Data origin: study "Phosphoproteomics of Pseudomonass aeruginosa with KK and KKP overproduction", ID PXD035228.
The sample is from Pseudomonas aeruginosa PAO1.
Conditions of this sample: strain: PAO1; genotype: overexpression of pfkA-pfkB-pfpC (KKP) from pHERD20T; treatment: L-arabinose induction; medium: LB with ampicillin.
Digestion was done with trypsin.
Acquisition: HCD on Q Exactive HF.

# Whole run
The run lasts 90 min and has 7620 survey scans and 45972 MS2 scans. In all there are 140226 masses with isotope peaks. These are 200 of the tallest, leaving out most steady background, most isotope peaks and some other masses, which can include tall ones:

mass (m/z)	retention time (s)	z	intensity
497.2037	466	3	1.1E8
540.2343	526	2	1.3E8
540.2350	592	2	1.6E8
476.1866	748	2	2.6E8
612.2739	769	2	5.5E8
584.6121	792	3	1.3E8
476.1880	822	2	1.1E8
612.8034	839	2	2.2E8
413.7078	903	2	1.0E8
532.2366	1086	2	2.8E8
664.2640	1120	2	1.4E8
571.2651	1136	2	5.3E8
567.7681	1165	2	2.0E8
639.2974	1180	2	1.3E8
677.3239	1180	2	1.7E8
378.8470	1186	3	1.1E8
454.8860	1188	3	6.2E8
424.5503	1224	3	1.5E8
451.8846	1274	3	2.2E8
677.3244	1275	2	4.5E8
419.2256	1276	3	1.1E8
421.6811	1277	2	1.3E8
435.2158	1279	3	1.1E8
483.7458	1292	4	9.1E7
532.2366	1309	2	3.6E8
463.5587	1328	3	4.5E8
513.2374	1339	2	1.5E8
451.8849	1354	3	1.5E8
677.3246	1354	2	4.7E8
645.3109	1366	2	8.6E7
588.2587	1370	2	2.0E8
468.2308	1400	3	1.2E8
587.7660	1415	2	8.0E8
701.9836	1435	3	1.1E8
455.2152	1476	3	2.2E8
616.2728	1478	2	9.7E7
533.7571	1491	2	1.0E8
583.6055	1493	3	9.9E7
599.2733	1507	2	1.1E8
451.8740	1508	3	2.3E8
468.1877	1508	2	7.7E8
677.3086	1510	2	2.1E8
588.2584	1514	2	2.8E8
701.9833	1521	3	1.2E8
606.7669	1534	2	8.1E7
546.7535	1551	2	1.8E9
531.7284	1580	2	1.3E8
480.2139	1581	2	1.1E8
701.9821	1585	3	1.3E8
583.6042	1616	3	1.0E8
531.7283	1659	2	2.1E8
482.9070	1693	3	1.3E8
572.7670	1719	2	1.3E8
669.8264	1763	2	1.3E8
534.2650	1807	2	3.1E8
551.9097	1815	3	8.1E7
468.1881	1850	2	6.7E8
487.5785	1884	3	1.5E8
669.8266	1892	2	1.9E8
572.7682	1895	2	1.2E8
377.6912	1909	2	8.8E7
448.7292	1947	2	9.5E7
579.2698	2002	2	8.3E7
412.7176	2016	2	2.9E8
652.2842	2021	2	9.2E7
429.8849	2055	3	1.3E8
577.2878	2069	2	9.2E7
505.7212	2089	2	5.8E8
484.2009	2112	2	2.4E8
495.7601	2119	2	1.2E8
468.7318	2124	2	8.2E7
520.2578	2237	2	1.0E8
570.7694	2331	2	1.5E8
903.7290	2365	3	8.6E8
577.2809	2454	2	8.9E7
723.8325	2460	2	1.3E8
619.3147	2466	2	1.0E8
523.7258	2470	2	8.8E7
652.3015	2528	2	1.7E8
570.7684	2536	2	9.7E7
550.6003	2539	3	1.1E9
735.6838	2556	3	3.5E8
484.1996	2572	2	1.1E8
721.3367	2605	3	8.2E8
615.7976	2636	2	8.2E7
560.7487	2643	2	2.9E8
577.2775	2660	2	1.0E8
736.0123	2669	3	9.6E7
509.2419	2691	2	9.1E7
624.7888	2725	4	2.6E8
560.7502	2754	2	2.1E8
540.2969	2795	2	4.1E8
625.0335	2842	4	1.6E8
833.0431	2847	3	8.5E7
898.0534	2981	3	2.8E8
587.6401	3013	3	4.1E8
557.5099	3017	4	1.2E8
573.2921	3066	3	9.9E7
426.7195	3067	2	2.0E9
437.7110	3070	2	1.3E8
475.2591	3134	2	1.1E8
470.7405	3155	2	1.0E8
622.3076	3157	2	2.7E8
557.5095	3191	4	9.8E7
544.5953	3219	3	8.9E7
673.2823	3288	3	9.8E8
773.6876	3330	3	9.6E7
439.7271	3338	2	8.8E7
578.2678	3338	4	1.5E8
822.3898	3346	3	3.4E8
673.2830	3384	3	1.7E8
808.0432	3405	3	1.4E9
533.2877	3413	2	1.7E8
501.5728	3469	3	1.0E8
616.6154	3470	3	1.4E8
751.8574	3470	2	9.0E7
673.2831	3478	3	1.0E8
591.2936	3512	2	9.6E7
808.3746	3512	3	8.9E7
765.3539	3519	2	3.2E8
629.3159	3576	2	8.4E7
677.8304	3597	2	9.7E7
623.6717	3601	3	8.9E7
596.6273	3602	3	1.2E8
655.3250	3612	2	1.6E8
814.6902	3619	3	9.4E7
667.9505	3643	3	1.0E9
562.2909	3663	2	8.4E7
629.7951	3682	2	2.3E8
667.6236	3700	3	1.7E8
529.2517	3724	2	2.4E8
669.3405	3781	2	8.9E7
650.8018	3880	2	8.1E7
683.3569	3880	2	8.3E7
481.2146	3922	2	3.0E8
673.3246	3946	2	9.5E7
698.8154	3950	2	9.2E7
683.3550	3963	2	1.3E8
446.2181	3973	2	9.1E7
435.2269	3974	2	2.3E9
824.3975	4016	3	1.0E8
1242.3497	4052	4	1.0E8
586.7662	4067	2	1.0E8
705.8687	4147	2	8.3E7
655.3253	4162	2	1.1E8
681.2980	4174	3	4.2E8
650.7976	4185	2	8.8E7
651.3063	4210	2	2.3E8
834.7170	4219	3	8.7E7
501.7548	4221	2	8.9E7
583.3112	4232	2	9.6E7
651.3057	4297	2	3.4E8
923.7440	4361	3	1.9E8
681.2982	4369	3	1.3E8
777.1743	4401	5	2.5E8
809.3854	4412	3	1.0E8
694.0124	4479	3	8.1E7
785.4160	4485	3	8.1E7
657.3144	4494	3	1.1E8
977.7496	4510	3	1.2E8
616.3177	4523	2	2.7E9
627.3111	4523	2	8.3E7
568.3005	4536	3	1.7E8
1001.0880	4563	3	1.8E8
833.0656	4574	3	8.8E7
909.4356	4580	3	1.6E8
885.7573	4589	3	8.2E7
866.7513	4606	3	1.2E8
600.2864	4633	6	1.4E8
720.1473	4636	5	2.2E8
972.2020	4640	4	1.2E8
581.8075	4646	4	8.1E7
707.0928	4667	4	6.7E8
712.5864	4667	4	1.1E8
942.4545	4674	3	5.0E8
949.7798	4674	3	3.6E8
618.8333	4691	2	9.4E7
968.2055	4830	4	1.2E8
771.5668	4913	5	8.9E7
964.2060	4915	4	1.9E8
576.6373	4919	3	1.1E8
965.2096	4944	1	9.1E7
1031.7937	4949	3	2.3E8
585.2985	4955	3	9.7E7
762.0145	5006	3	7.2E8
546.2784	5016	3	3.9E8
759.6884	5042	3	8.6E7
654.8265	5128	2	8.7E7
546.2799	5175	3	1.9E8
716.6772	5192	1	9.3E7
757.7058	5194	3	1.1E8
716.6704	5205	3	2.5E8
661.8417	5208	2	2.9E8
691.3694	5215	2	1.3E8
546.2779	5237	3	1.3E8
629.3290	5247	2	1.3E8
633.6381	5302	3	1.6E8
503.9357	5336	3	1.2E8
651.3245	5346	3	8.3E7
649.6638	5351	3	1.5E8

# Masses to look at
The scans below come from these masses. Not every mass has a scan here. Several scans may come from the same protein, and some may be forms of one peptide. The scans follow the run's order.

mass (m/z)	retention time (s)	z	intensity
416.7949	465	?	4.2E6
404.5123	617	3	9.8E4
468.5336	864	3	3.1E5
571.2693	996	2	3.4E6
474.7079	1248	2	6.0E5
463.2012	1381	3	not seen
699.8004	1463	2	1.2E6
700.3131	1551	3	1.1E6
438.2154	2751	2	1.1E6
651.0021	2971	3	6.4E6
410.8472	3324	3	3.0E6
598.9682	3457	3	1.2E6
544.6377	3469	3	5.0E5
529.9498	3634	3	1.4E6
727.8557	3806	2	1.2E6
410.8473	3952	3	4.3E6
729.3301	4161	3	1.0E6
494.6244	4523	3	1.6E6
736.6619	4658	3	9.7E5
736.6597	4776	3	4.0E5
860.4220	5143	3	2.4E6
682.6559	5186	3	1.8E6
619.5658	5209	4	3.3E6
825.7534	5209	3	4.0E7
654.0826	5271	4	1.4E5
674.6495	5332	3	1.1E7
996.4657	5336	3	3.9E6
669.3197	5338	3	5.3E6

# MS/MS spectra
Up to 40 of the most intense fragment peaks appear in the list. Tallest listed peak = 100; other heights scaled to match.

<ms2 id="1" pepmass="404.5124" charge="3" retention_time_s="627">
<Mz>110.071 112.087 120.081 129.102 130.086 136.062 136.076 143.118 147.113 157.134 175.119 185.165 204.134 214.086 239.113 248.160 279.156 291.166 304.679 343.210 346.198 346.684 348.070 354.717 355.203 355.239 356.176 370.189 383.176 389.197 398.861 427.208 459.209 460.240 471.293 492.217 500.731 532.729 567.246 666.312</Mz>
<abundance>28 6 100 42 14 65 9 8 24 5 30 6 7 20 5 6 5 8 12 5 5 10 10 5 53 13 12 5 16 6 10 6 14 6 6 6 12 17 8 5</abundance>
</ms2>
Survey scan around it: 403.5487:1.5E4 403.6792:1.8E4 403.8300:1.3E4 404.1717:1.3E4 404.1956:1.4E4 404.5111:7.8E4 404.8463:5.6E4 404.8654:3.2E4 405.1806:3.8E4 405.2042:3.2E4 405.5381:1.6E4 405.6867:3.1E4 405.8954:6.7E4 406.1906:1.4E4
Peptide matches:
1) FM(ox)NHVM(ox)ESGK, 99%
Source protein: Small ribosomal subunit protein uS7 (rpsG, Q9HWD1)
Explained peaks:
  110.071 H immonium
  120.081 F immonium
  129.102 y1-H2O
  130.086 y1-NH3
  147.113 y1
  204.134 y2
  291.166 y3
  383.176 p-CH4SO^3+
  427.208 y8-CH4SO^2+
  459.209 y8^2+
  500.731 y9-CH4SO^2+
  532.729 y9^2+
  567.246 y5
  666.312 y6

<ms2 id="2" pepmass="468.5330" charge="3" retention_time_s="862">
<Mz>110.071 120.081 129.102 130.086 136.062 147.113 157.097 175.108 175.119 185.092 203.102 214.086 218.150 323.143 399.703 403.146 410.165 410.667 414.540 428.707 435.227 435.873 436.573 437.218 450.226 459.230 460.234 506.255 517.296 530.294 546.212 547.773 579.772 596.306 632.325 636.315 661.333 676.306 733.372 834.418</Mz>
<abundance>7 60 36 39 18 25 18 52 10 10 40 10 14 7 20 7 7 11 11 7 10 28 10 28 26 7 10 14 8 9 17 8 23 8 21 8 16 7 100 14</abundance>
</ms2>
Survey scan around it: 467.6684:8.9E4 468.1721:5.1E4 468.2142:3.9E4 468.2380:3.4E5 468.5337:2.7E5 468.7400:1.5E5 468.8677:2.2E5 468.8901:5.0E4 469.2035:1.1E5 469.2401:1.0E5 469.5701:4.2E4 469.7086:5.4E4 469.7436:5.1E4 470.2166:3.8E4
Peptide matches:
1) FM(ox)NHVMES(ph)GKK, 99%
Source protein: Small ribosomal subunit protein uS7 (rpsG, Q9HWD1)
Explained peaks:
  110.071 H immonium
  120.081 F immonium
  129.102 y1-H2O
  130.086 y1-NH3
  147.113 y1
  323.143 b5^2+
  435.873 p-H3PO4^3+
  506.255 y9-H3PO4^2+
  530.294 y5-H3PO4
  546.212 b4
  579.772 y10-H3PO4^2+
  661.333 y6-H3PO4

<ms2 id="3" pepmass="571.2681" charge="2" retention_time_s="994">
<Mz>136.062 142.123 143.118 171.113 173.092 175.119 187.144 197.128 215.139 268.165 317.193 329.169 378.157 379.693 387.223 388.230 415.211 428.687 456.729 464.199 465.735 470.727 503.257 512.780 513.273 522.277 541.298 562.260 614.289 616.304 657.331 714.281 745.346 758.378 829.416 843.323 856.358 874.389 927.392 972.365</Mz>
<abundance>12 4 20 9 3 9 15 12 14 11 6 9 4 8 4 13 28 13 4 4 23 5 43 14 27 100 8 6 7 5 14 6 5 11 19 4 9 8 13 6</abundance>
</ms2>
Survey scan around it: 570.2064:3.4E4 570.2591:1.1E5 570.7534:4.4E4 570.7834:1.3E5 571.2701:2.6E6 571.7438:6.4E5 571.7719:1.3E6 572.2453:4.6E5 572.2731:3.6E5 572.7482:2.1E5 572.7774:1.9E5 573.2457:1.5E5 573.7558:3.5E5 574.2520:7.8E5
Peptide matches: unknown

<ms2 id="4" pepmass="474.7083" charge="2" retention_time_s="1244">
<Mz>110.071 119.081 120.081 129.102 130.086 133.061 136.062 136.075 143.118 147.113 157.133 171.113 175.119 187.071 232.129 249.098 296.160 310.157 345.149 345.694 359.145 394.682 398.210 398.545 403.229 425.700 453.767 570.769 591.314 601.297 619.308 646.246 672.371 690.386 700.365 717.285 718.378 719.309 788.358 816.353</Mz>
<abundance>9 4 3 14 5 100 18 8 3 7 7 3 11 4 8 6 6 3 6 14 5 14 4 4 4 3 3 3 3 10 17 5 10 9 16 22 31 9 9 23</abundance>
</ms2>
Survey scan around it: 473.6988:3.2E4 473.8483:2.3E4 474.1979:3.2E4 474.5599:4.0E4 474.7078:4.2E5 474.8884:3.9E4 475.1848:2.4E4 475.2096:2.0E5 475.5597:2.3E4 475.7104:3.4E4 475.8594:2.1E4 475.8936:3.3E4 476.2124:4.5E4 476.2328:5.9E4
Peptide matches:
1) TQDWDAGR, 90%
Source protein: O-succinylhomoserine sulfhydrylase (metZ, P55218)
Explained peaks:
  175.119 y1
  646.246 b5
  717.285 b6
  719.309 y6

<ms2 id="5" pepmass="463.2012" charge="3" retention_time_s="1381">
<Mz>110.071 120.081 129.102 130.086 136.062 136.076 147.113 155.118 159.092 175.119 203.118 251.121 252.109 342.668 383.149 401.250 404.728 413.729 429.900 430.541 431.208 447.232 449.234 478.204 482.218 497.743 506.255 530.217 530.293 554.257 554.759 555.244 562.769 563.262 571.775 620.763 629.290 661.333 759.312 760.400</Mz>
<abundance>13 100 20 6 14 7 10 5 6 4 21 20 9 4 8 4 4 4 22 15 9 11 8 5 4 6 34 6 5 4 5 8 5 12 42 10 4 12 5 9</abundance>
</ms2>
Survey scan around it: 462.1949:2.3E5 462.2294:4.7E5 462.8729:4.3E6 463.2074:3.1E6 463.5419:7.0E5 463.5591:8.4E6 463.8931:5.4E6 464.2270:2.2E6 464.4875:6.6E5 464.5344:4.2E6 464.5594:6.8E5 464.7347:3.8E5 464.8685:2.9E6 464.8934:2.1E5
Peptide matches:
1) FMNHVMES(ph)GKK, 99%
Source protein: Small ribosomal subunit protein uS7 (rpsG, Q9HWD1)
Explained peaks:
  110.071 H immonium
  120.081 F immonium
  129.102 y1-H2O
  130.086 y1-NH3
  147.113 y1
  251.121 a2
  252.109 internal NH
  383.149 internal MNH
  401.250 y4-H3PO4
  430.541 p-H3PO4^3+
  449.234 y8-H3PO4^2+
  482.218 internal MNHV
  506.255 y9-H3PO4^2+
  530.217 b4
  530.293 y5-H3PO4
  555.244 y9^2+
  571.775 y10-H3PO4^2+
  620.763 y10^2+
  629.290 b5
  661.333 y6-H3PO4
  759.312 y6
  760.400 y7-H3PO4

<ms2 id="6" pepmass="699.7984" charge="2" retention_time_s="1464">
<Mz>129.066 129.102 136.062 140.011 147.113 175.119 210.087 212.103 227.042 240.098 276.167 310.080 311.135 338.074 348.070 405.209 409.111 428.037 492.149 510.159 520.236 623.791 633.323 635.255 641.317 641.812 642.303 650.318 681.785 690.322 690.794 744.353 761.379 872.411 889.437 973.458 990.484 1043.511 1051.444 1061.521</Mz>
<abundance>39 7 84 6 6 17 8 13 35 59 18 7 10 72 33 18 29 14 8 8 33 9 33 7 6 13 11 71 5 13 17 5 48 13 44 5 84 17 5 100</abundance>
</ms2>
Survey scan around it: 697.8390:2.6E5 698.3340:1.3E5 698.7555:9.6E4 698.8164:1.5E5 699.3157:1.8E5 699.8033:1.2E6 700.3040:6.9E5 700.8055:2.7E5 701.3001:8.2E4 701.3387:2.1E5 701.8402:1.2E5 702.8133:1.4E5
Peptide matches:
1) (ac)-S(ph)QATQQLDETR, 99%
Source protein: Flagellar protein FliT (PA1096, Q9I4N5)
Explained peaks:
  175.119 y1
  240.098 b2-H3PO4
  276.167 y2
  310.080 a2
  311.135 b3-H3PO4
  338.074 b2
  405.209 y3
  409.111 b3
  492.149 b4-H2O
  510.159 b4
  520.236 y4
  633.323 y5
  690.794 p-H2O^2+
  744.353 y6-NH3
  761.379 y6
  872.411 y7-NH3
  889.437 y7
  973.458 y8-NH3
  990.484 y8
  1043.511 y9-H2O
  1061.521 y9

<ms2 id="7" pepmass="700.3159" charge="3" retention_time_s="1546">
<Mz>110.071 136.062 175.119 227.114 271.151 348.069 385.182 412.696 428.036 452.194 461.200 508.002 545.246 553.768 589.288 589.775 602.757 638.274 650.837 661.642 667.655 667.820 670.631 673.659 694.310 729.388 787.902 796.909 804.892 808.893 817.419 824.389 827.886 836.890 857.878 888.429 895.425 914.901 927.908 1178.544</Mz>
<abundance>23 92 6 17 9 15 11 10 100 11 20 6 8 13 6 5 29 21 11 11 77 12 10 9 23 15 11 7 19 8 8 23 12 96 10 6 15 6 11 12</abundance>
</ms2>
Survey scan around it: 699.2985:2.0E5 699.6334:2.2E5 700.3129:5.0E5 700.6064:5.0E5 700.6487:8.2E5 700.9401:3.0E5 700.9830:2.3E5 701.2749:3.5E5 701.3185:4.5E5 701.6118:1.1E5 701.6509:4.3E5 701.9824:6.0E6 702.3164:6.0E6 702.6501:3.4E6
Peptide matches:
1) NRPRTES(ph)PADAPGVADGTHA, 75%
2) NRPRT(ph)ESPADAPGVADGTHA, 15%
These differ only in where the modification sits.
Source protein: Ribonuclease P protein component (rnpA, Q9HT05)
Explained peaks (best match):
  110.071 H immonium
  227.114 y2
  271.151 b2
  385.182 y4
  412.696 y9^2+
  452.194 b7-H2O^2+
  461.200 b7^2+
  545.246 b9^2+
  553.768 b10-H3PO4^2+
  589.288 b11-H3PO4^2+
  589.775 y13^2+
  602.757 b10^2+
  638.274 b11^2+
  667.655 p-H3PO4^3+
  694.310 p-H2O^3+
  808.893 b16-H3PO4^2+
  824.389 y9
  857.878 b16^2+
  895.425 y10
  914.901 y18^2+
  927.908 b18-H2O^2+
  1178.544 y13

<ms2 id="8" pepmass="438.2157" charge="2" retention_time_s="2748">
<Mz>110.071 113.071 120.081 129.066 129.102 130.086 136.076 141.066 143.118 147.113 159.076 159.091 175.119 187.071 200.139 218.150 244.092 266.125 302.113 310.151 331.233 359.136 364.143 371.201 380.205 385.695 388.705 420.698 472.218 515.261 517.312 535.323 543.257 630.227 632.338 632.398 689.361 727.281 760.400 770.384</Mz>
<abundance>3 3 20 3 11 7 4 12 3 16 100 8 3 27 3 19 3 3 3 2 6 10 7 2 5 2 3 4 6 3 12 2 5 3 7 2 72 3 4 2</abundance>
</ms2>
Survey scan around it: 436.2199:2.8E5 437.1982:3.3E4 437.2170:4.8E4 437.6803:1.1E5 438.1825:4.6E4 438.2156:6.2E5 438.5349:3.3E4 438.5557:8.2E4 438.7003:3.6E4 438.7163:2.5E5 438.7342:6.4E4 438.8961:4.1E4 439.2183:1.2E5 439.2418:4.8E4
Peptide matches:
1) DAGDWLAK, 99%
Source protein: Lipotoxon F, LptF (lptF, Q9HXU8)
Explained peaks:
  129.066 internal AG
  129.102 y1-H2O
  130.086 y1-NH3
  147.113 y1
  159.076 a2
  159.091 W immonium
  187.071 b2
  200.139 y2-H2O
  218.150 y2
  244.092 b3
  302.113 internal DW
  331.233 y3
  359.136 internal GDW
  472.218 internal GDWL
  517.312 y4
  632.338 y5
  689.361 y6
  760.400 y7

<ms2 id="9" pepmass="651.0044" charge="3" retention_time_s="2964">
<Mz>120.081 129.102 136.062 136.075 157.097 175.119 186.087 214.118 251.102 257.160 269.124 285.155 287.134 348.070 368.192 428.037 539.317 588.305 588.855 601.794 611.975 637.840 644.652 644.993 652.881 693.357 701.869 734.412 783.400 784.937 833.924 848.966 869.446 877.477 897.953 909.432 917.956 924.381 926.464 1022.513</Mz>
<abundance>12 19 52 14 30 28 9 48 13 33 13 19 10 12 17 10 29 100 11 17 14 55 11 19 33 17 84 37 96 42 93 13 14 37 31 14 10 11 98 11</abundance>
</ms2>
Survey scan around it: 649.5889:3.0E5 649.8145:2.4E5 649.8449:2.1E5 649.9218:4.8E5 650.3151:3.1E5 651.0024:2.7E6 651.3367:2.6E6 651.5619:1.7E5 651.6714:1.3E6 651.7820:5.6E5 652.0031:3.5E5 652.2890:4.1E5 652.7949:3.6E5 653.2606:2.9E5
Peptide matches:
1) VGGATYQVPVEVRPS(ph)RR, 99%
Source protein: Small ribosomal subunit protein uS7 (rpsG, Q9HWD1)
Explained peaks:
  129.102 a2
  136.075 Y immonium
  157.097 b2
  175.119 y1
  186.087 internal GGA
  214.118 b3
  257.160 a4
  285.155 b4
  287.134 internal GGAT
  368.192 b5-H2O
  539.317 y9-H3PO4^2+
  588.305 y9^2+
  588.855 y10-H3PO4^2+
  637.840 y10^2+
  644.993 p-H2O^3+
  652.881 y11-H3PO4^2+
  693.357 y11-NH3^2+
  701.869 y11^2+
  734.412 y12-H3PO4^2+
  783.400 y12^2+
  784.937 y13-H3PO4^2+
  833.924 y13^2+
  848.966 y15-H3PO4^2+
  869.446 y14^2+
  877.477 y16-H3PO4^2+
  897.953 y15^2+
  917.956 y16-NH3^2+
  926.464 y16^2+

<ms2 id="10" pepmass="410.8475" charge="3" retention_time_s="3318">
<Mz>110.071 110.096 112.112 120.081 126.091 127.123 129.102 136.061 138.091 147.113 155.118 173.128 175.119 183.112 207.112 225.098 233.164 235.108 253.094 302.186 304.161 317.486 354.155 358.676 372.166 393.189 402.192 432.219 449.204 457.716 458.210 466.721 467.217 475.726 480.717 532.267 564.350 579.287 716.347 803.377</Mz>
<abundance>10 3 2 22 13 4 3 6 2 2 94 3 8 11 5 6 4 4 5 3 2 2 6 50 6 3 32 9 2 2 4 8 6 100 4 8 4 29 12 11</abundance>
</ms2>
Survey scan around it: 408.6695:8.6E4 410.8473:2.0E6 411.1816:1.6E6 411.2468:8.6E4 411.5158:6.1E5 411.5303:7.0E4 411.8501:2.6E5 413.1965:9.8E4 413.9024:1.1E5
Peptide matches:
1) S(ph)IFSHFQER, 99%
Source protein: PrkA AAA domain-containing protein (PA0588, Q9I5U9)
Explained peaks:
  110.071 H immonium
  120.081 F immonium
  175.119 y1
  183.112 b2-H3PO4
  207.112 internal FS-CO
  225.098 internal SH
  235.108 internal FS
  253.094 a2
  304.161 y2
  317.486 y7^3+
  354.155 internal FSH-H2O
  358.676 y5^2+
  372.166 internal FSH
  393.189 y6-H2O^2+
  402.192 y6^2+
  432.219 y3
  466.721 y7-H2O^2+
  467.217 y7-NH3^2+
  475.726 y7^2+
  532.267 y8^2+
  579.287 y4
  716.347 y5
  803.377 y6

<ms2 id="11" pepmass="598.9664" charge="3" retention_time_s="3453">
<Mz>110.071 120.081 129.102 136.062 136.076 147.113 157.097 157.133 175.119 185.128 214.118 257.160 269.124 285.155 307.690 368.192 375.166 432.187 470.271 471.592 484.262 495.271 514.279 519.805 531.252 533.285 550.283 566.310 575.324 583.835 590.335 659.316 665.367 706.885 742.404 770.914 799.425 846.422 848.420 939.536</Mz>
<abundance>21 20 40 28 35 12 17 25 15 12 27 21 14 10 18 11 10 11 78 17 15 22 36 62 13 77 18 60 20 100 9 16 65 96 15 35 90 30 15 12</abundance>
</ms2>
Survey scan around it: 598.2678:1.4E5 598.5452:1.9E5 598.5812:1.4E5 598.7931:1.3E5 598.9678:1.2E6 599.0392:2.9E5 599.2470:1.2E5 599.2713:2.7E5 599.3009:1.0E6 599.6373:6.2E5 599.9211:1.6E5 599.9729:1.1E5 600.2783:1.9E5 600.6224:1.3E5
Relative to scan 9, the neutral mass is about 156.11 Da lighter. Shared peaks include scan 9's b2, b3, b4 and y1. Shifted by that mass, divided by the ion's charge: that scan's y16^2+ to 848.420 (y15^2+ here).
Peptide matches:
1) VGGAT(ph)YQVPVEVRPSR, 99%
Source protein: Small ribosomal subunit protein uS7 (rpsG, Q9HWD1)
Explained peaks:
  129.102 a2
  136.076 Y immonium
  157.097 b2
  175.119 y1
  214.118 b3
  257.160 a4
  285.155 b4
  307.690 y5^2+
  368.192 b5-H3PO4
  470.271 y8^2+
  519.805 y9^2+
  531.252 b6-H3PO4
  566.310 p-H3PO4^3+
  575.324 y10-NH3^2+
  583.835 y10^2+
  659.316 b7-H3PO4
  665.367 y11^2+
  706.885 y12-H3PO4^2+
  742.404 y13-H3PO4^2+
  770.914 y14-H3PO4^2+
  799.425 y15-H3PO4^2+
  848.420 y15^2+
  939.536 y8

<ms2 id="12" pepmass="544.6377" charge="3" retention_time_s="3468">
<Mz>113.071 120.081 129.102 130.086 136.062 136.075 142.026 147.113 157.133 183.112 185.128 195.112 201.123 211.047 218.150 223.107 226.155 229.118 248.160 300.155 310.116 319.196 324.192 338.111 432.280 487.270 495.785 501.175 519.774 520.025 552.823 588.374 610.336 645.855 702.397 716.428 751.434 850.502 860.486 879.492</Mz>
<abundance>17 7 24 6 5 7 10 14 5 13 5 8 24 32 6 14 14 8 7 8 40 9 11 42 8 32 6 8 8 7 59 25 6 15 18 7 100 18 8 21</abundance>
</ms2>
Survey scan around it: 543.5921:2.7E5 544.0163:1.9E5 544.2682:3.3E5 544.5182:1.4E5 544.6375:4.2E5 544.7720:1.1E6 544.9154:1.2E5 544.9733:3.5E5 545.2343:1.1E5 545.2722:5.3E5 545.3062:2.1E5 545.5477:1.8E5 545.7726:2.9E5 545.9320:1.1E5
Peptide matches:
1) EVLADPKYGSQILAK, 99%
Source protein: Small ribosomal subunit protein uS7 (rpsG, Q9HWD1)
Explained peaks:
  129.102 y1-H2O
  130.086 y1-NH3
  136.075 Y immonium
  147.113 y1
  201.123 a2
  218.150 y2
  229.118 b2
  300.155 internal LAD
  324.192 b3-H2O
  495.785 y9-NH3^2+
  552.823 y10^2+
  610.336 y11^2+
  645.855 y12^2+
  702.397 y13^2+
  716.428 y7
  879.492 y8

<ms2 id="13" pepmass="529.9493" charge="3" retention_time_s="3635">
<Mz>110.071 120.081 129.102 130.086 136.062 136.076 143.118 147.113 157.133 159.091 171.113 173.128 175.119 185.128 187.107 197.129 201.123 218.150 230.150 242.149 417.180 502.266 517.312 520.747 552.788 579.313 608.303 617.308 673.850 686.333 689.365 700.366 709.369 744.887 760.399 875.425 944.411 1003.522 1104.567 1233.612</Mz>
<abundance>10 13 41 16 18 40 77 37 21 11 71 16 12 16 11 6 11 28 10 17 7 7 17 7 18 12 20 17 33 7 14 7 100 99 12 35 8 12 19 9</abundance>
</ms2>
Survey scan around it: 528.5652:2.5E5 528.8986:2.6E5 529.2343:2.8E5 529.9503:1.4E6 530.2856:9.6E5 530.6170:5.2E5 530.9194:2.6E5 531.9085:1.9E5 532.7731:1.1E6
Compared with scan 8, this peptide measures about 712.41 Da heavier. Shared peaks include that scan's y1, y2, y4, y6 and y7.
Peptide matches:
1) VAALETKDAGDWLAK, 99%
Source protein: Lipotoxon F, LptF (lptF, Q9HXU8)
Explained peaks:
  129.102 y1-H2O
  130.086 y1-NH3
  143.118 a2
  147.113 y1
  157.133 internal AL-CO
  159.091 W immonium
  171.113 b2
  185.128 internal AL
  201.123 y2-NH3
  218.150 y2
  230.150 internal TK
  242.149 b3
  502.266 y9^2+
  517.312 y4
  552.788 y10^2+
  608.303 y11-H2O^2+
  617.308 y11^2+
  673.850 y12^2+
  689.365 y6
  700.366 y13-H2O^2+
  709.369 y13^2+
  744.887 y14^2+
  760.399 y7
  875.425 y8
  1003.522 y9
  1104.567 y10
  1233.612 y11

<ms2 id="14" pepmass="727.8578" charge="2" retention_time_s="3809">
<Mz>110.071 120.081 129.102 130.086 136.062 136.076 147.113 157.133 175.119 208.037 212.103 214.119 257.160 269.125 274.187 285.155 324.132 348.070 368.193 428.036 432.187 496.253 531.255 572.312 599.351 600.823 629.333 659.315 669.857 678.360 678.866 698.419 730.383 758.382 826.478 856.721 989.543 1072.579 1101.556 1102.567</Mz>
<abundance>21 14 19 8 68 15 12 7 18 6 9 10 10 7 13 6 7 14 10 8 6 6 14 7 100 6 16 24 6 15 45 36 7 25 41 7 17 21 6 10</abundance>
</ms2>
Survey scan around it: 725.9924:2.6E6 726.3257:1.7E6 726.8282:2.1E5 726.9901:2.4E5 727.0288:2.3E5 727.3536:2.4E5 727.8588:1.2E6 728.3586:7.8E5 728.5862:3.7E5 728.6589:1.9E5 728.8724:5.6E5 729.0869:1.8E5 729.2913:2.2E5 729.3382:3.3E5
Relative to scan 11, the neutral mass is about 340.18 Da lighter. Shared peaks include scan 11's b3, b4 and y1. Shifted by that mass: that scan's y8 to 599.351 (y5 here).
Peptide matches:
1) VGGAT(ph)YQVPVEVR, 99%
Source protein: Small ribosomal subunit protein uS7 (rpsG, Q9HWD1)
Explained peaks:
  129.102 a2
  136.076 Y immonium
  175.119 y1
  214.119 b3
  257.160 y2-NH3
  274.187 y2
  285.155 b4
  368.193 b5-H3PO4
  531.255 b6-H3PO4
  572.312 y10-H3PO4^2+
  599.351 y5
  600.823 y11-H3PO4^2+
  629.333 y12-H3PO4^2+
  659.315 b7-H3PO4
  678.866 p-H3PO4^2+
  698.419 y6
  758.382 b8-H3PO4
  826.478 y7
  989.543 y8
  1072.579 y9-H3PO4

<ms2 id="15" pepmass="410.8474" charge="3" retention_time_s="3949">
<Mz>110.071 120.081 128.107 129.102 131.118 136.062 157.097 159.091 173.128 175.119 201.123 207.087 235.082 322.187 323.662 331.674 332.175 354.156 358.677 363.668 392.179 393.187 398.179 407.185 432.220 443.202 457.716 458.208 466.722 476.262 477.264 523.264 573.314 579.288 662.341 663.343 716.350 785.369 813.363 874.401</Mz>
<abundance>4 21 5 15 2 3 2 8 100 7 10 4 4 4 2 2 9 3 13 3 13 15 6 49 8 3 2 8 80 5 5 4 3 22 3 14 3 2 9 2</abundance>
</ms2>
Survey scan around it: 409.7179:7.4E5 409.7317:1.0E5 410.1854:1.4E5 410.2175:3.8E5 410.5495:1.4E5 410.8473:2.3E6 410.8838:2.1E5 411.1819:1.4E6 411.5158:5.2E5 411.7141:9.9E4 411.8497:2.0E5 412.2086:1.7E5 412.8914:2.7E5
Same precursor as scan 10, but 11 min later. A modification may sit on another residue here, which would move the fragments between the two sites. Recurring here: that scan's y1, y3, y4, y5 and y5^2+.
Peptide matches:
1) SIFS(ph)HFQER, 99%
Source protein: PrkA AAA domain-containing protein (PA0588, Q9I5U9)
Explained peaks:
  110.071 H immonium
  120.081 F immonium
  173.128 a2
  175.119 y1
  201.123 b2
  358.677 y5^2+
  393.187 y6-H3PO4^2+
  432.220 y3
  466.722 y7-H3PO4^2+
  523.264 y8-H3PO4^2+
  579.288 y4
  716.350 y5
  785.369 y6-H3PO4

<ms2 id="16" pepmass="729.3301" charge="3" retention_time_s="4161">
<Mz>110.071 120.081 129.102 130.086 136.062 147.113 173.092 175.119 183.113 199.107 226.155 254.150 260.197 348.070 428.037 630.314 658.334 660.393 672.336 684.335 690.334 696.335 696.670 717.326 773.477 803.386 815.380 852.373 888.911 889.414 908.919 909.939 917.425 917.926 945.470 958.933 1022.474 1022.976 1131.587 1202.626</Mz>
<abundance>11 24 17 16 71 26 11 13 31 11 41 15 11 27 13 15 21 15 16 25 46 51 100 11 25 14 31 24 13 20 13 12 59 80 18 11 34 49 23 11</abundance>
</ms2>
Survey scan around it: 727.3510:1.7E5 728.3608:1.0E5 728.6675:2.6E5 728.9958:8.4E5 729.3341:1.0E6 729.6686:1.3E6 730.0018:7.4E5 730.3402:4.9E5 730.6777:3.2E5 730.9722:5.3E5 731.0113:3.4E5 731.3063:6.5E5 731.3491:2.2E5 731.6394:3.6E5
Peptide matches:
1) AS(ph)IGFNQQDHTTDAMEVIK isolated at M+1, 90%
Source protein: ATP-binding protease component ClpA (clpA, Q9I0L8)
Explained peaks:
  110.071 H immonium
  120.081 F immonium
  129.102 y1-H2O
  130.086 y1-NH3
  147.113 y1
  254.150 b3-H3PO4
  260.197 y2
  696.335 p-H3PO4^3+
  696.670 p-H3PO4^3+ iso1
  815.380 y14^2+
  888.911 y15^2+
  889.414 y15^2+ iso1
  908.919 y16-NH3^2+
  917.425 y16^2+
  917.926 y16^2+ iso1

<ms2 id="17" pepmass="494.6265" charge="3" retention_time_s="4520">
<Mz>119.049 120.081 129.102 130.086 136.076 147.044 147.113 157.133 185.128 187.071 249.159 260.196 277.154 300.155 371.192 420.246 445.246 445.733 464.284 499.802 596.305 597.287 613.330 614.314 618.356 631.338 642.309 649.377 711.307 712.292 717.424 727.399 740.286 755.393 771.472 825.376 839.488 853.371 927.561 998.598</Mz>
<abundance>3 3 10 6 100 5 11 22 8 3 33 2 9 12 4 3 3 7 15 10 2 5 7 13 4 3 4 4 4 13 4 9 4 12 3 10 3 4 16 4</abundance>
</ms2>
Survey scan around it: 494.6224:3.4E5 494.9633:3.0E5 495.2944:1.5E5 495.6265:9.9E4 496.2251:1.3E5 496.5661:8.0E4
Peptide matches:
1) ALDAIAPLVEVKSR, 99%
Source protein: Small ribosomal subunit protein uS7 (rpsG, Q9HWD1)
Explained peaks:
  157.133 a2
  185.128 b2
  300.155 b3
  371.192 b4
  464.284 y8^2+
  499.802 y9^2+
  618.356 y5
  649.377 y12^2+
  717.424 y6
  927.561 y8
  998.598 y9

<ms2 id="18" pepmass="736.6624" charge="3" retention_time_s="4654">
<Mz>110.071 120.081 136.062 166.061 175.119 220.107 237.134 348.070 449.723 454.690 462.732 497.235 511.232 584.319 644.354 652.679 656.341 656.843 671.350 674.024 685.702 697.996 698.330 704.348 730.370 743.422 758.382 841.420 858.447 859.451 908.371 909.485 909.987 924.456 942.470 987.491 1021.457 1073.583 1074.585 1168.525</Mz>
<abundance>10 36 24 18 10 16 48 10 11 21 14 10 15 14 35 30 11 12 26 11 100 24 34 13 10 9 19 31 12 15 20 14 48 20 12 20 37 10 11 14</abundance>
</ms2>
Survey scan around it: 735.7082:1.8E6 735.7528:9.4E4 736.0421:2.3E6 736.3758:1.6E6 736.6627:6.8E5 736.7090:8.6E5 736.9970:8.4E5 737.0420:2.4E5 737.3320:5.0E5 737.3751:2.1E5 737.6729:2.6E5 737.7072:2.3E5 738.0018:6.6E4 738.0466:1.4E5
Peptide matches:
1) TPEGEHGEALFTT(ph)SSYVFR, 90%
2) TPEGEHGEALFT(ph)TSSYVFR, 5%
These differ only in where the modification sits.
Source protein: O-succinylhomoserine sulfhydrylase (metZ, P55218)
Explained peaks (best match):
  110.071 H immonium
  120.081 F immonium
  175.119 y1
  454.690 b9^2+
  497.235 internal SYVF
  511.232 b10^2+
  584.319 y4
  671.350 y5
  730.370 y13-H3PO4^2+
  758.382 y6
  841.420 y7-H3PO4
  908.371 b9
  942.470 y8-H3PO4
  1021.457 b10
  1168.525 b11

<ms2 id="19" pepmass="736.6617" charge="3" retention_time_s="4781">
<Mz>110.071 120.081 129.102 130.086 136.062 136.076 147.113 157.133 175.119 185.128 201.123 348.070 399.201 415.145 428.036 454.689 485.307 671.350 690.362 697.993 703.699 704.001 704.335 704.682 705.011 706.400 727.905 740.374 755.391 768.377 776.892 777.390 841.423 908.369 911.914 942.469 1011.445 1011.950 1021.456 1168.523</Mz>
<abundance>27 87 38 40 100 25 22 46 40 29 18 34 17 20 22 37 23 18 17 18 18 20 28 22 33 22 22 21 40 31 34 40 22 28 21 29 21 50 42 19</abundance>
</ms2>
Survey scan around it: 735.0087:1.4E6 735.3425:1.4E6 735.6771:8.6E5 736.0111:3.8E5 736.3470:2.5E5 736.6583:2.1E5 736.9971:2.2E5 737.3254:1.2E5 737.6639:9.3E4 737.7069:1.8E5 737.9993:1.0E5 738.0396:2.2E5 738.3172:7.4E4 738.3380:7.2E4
Same precursor as scan 18, but 2 min later. A modification may sit on another residue here, which would move the fragments between the two sites. Shared peaks include that scan's b9, b9^2+, b10, b11, y1 and y5.
Peptide matches:
1) TPEGEHGEALFTTS(ph)SYVFR, 75%
2) TPEGEHGEALFTT(ph)SSYVFR, 10%
3) none of these, 15%
These differ only in where the modification sits.
Source protein: O-succinylhomoserine sulfhydrylase (metZ, P55218)
Explained peaks (best match):
  110.071 H immonium
  120.081 F immonium
  136.076 Y immonium
  175.119 y1
  454.689 b9^2+
  671.350 y5
  704.001 p-H3PO4^3+
  704.335 p-H3PO4^3+ iso1
  740.374 y6-H3PO4
  841.423 y7-H3PO4
  908.369 b9
  942.469 y8-H3PO4
  1021.456 b10
  1168.523 b11

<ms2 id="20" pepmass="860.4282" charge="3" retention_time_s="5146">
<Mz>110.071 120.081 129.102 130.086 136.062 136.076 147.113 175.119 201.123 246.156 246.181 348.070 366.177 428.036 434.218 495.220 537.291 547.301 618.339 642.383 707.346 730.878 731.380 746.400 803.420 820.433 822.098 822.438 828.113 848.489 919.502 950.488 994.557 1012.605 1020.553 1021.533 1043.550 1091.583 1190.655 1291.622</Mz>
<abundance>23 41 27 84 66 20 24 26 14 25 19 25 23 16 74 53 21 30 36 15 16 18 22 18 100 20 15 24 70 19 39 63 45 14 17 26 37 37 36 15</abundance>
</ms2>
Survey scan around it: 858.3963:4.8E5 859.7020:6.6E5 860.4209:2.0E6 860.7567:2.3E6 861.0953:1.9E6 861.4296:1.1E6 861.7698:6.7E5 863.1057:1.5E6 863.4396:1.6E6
Peptide matches:
1) DIGGAHGVLVTAVSNS(ph)AFGQAIGMAR, 70%
2) DIGGAHGVLVTAVS(ph)NSAFGQAIGMAR, 20%
These differ only in where the modification sits.
Source protein: alcohol dehydrogenase (adhA, Q9HTD9)
Explained peaks (best match):
  110.071 H immonium
  120.081 F immonium
  175.119 y1
  201.123 a2
  246.156 y2
  434.218 y4
  537.291 b12-H2O^2+
  547.301 y5
  618.339 y6
  707.346 b8
  730.878 b16-H3PO4^2+
  731.380 b16-H3PO4^2+ iso1
  746.400 y7
  803.420 y8
  820.433 b9
  919.502 b10
  950.488 y9
  1020.553 b11
  1021.533 y10
  1091.583 b12
  1190.655 b13
  1291.622 y13-H3PO4

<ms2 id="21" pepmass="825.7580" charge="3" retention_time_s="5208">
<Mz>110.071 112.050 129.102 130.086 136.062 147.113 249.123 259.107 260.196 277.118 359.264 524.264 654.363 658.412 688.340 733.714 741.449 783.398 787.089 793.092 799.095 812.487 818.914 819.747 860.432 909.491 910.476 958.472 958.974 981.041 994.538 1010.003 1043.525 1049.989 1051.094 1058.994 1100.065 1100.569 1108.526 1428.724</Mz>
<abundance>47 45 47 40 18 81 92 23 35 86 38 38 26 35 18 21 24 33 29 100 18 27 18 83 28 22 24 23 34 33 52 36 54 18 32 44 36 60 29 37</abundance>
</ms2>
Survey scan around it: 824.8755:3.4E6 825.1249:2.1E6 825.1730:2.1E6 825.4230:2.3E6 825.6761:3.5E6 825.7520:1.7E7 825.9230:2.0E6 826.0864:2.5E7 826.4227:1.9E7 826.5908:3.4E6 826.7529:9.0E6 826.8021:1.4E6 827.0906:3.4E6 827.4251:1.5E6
Peptide matches:
1) EFLGLATRPDAWAHAT(ph)ALDVLK, 99%
Source protein: Ion-translocating oxidoreductase complex subunit D (rnfD, Q9HYB7)
Explained peaks:
  110.071 H immonium
  129.102 y1-H2O
  130.086 y1-NH3
  147.113 y1
  249.123 a2
  259.107 b2-H2O
  260.196 y2
  277.118 b2
  359.264 y3
  524.264 y9^2+
  658.412 y6
  688.340 y12^2+
  733.714 y20^3+
  741.449 y7-H3PO4
  783.398 b14^2+
  793.092 p-H3PO4^3+
  812.487 y8-H3PO4
  818.914 b15^2+
  819.747 p-H2O^3+
  860.432 b16-H3PO4^2+
  909.491 y17-H3PO4^2+
  958.472 y17^2+
  958.974 y17^2+ iso1
  994.538 y19-H3PO4^2+
  1010.003 b19-H3PO4^2+
  1043.525 y19^2+
  1049.989 b19-H2O^2+
  1058.994 b19^2+
  1100.065 y20^2+
  1100.569 b10
  1108.526 b20^2+
  1428.724 b13

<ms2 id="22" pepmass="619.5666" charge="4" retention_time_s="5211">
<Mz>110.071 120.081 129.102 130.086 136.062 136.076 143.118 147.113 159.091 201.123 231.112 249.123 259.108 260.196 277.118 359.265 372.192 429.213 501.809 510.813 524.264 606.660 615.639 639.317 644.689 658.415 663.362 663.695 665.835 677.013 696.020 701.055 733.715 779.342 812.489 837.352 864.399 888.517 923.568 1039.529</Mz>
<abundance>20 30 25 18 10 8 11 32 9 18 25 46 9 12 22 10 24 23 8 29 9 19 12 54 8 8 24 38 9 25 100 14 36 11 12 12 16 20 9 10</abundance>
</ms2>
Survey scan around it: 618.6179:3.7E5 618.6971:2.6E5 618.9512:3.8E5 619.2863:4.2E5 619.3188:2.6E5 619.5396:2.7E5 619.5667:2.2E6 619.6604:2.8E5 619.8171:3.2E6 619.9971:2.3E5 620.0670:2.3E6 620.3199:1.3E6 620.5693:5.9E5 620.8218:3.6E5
The same neutral mass as scan 21, in a different charge state and at about the same time. Shared peaks include scan 21's b2, y1, y2, y3, y6, y9^2+ and y20^3+.
Peptide matches:
1) EFLGLATRPDAWAHAT(ph)ALDVLK, 98%
Source protein: Ion-translocating oxidoreductase complex subunit D (rnfD, Q9HYB7)
Explained peaks:
  110.071 H immonium
  120.081 F immonium
  129.102 y1-H2O
  130.086 y1-NH3
  147.113 y1
  159.091 W immonium
  249.123 a2
  259.108 b2-H2O
  260.196 y2
  277.118 b2
  359.265 y3
  372.192 b3-H2O
  429.213 b4-H2O
  524.264 y9^2+
  615.639 y16^3+
  639.317 y17^3+
  658.415 y6
  677.013 y18^3+
  696.020 y19^3+
  733.715 y20^3+
  812.489 y8-H3PO4

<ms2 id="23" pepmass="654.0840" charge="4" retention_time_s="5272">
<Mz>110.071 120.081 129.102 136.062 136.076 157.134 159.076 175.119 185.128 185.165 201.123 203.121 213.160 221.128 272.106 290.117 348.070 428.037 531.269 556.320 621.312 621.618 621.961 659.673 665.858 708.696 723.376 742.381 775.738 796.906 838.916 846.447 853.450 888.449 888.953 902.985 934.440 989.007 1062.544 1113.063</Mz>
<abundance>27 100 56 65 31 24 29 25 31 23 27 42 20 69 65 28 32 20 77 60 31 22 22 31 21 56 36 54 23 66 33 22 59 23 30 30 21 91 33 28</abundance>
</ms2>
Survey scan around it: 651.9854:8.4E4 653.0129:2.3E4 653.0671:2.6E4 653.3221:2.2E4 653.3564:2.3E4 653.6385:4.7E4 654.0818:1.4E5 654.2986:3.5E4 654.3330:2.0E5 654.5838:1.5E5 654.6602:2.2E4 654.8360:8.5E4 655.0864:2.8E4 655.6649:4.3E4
Peptide matches:
1) GTMVTFGDVLFDLDKSDLKPGAMR, 99%
Source protein: Lipotoxon F, LptF (lptF, Q9HXU8)
Explained peaks:
  120.081 F immonium
  159.076 b2
  175.119 y1
  185.165 internal VL-CO
  201.123 internal VT
  213.160 internal VL
  272.106 b3-H2O
  290.117 b3
  531.269 y5
  659.673 y18^3+
  665.858 y12^2+
  708.696 y19^3+
  723.376 y13^2+
  742.381 y20^3+
  796.906 y14^2+
  853.450 y15^2+
  902.985 y16^2+
  989.007 y18^2+
  1062.544 y19^2+
  1113.063 y20^2+

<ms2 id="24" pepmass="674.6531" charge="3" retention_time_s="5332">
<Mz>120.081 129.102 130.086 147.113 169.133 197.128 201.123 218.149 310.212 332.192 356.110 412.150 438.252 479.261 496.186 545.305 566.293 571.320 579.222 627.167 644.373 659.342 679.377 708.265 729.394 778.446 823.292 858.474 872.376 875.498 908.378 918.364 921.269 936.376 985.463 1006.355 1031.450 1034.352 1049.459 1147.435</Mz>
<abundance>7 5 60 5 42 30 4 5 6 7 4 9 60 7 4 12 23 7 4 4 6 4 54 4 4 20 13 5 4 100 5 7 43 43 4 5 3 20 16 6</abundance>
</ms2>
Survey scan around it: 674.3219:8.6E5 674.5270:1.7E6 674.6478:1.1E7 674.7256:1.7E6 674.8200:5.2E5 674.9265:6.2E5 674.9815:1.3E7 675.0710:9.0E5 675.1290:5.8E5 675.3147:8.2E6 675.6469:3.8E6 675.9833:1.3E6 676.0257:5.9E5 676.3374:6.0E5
Peptide matches:
1) M(ox)FSNT(ph)EDLLPVISFNAK, 85%
2) M(ox)FS(ph)NTEDLLPVISFNAK, 10%
These differ only in where the modification sits.
Source protein: PrkA AAA domain-containing protein (PA0588, Q9I5U9)
Explained peaks (best match):
  120.081 F immonium
  129.102 y1-H2O
  130.086 y1-NH3
  147.113 y1
  169.133 internal PV-CO
  197.128 internal PV
  201.123 y2-NH3
  218.149 y2
  310.212 internal LPV
  332.192 y3
  438.252 y8^2+
  479.261 y4
  496.186 b4
  566.293 y5
  579.222 b5-H3PO4
  679.377 y6
  708.265 b6-H3PO4
  778.446 y7
  823.292 b7-H3PO4
  858.474 y8-NH3
  875.498 y8
  921.269 b7
  936.376 b8-H3PO4
  1006.355 a8
  1034.352 b8
  1049.459 b9-H3PO4
  1147.435 b9

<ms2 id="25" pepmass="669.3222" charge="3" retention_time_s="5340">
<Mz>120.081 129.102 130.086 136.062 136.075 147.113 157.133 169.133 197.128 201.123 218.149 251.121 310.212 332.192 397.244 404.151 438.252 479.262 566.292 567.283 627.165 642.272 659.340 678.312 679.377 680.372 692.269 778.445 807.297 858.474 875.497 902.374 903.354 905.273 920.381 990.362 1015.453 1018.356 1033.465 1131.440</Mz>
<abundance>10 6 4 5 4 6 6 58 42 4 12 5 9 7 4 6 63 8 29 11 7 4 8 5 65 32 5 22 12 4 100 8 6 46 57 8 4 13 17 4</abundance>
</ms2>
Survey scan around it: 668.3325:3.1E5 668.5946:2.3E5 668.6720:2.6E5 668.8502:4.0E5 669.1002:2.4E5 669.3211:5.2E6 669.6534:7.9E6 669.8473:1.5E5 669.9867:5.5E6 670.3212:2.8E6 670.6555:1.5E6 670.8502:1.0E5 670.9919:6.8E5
Relative to scan 24, the neutral mass is about 15.99 Da lighter. The peaks in common include that scan's y2, y3, y4, y5, y6, y7, y8 and y8^2+. Shifted by that mass: scan 24's b7 to 905.273, b8 to 1018.356, b9 to 1131.440.
Peptide matches:
1) MFS(ph)NTEDLLPVISFNAK, 50%
2) MFSNT(ph)EDLLPVISFNAK, 40%
These differ only in where the modification sits.
Source protein: PrkA AAA domain-containing protein (PA0588, Q9I5U9)
Explained peaks (best match):
  120.081 F immonium
  129.102 y1-H2O
  130.086 y1-NH3
  147.113 y1
  169.133 internal PV-CO
  197.128 internal PV
  201.123 y2-NH3
  218.149 y2
  251.121 a2
  310.212 internal LPV
  332.192 y3
  397.244 internal PVIS
  438.252 y8^2+
  479.262 y4
  566.292 y5
  679.377 y6
  692.269 b6-H3PO4
  778.445 y7
  807.297 b7-H3PO4
  858.474 y8-NH3
  875.497 y8
  905.273 b7
  920.381 b8-H3PO4
  990.362 a8
  1018.356 b8
  1033.465 b9-H3PO4
  1131.440 b9

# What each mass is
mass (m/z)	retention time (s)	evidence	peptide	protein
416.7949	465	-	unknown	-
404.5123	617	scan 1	FM(ox)NHVM(ox)ESGK	rpsG
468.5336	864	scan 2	FM(ox)NHVMES(ph)GKK	rpsG
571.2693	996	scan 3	unknown	-
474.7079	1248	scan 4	TQDWDAGR	metZ
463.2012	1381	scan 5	FMNHVMES(ph)GKK	rpsG
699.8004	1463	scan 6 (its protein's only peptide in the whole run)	(ac)-S(ph)QATQQLDETR	Flagellar protein FliT (Q9I4N5) (rests on one peptide)
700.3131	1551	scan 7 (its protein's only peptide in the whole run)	NRPRTES(ph)PADAPGVADGTHA (site uncertain)	rnpA (rests on one peptide)
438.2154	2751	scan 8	DAGDWLAK	lptF
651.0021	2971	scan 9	VGGATYQVPVEVRPS(ph)RR	rpsG
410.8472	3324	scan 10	S(ph)IFSHFQER	PrkA AAA domain-containing protein (Q9I5U9)
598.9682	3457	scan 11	VGGAT(ph)YQVPVEVRPSR	rpsG
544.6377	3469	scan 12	EVLADPKYGSQILAK	rpsG
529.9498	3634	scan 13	VAALETKDAGDWLAK	lptF
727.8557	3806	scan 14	VGGAT(ph)YQVPVEVR	rpsG
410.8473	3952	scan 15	SIFS(ph)HFQER	PrkA AAA domain-containing protein (Q9I5U9)
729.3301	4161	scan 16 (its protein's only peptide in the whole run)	AS(ph)IGFNQQDHTTDAMEVIK isolated at M+1	clpA (rests on one peptide)
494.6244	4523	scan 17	ALDAIAPLVEVKSR	rpsG
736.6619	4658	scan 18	TPEGEHGEALFTT(ph)SSYVFR (site uncertain)	metZ
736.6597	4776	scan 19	TPEGEHGEALFTTS(ph)SYVFR (site uncertain)	metZ
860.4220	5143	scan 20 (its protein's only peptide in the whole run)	DIGGAHGVLVTAVSNS(ph)AFGQAIGMAR (site uncertain)	adhA (rests on one peptide)
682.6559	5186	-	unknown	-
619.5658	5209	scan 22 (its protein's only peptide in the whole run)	EFLGLATRPDAWAHAT(ph)ALDVLK	rnfD (rests on one peptide)
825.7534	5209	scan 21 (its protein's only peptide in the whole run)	EFLGLATRPDAWAHAT(ph)ALDVLK	rnfD (rests on one peptide)
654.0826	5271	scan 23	GTMVTFGDVLFDLDKSDLKPGAMR	lptF
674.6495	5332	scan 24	M(ox)FSNT(ph)EDLLPVISFNAK (site uncertain)	PrkA AAA domain-containing protein (Q9I5U9)
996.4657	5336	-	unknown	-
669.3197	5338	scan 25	MFS(ph)NTEDLLPVISFNAK (site uncertain)	PrkA AAA domain-containing protein (Q9I5U9)

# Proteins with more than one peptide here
- Scans 1, 2, 5, 9, 11, 12, 14 and 17: 7 peptides of Small ribosomal subunit protein uS7 (rpsG, Q9HWD1). These scans cover residues 11-36, 65-78 and 80-96 of its 156 residues.
- Scans 4, 18 and 19: 2 peptides of O-succinylhomoserine sulfhydrylase (metZ, P55218). These scans cover residues 2-9 and 31-49 of its 403 residues.
- Scans 8, 13 and 23: 3 peptides of Lipotoxon F, LptF (lptF, Q9HXU8). These scans cover residues 47-61 and 136-159 of its 261 residues.
- Scans 10, 15, 24 and 25: 2 peptides of PrkA AAA domain-containing protein (PA0588, Q9I5U9). These scans cover residues 2-10 and 584-600 of its 640 residues.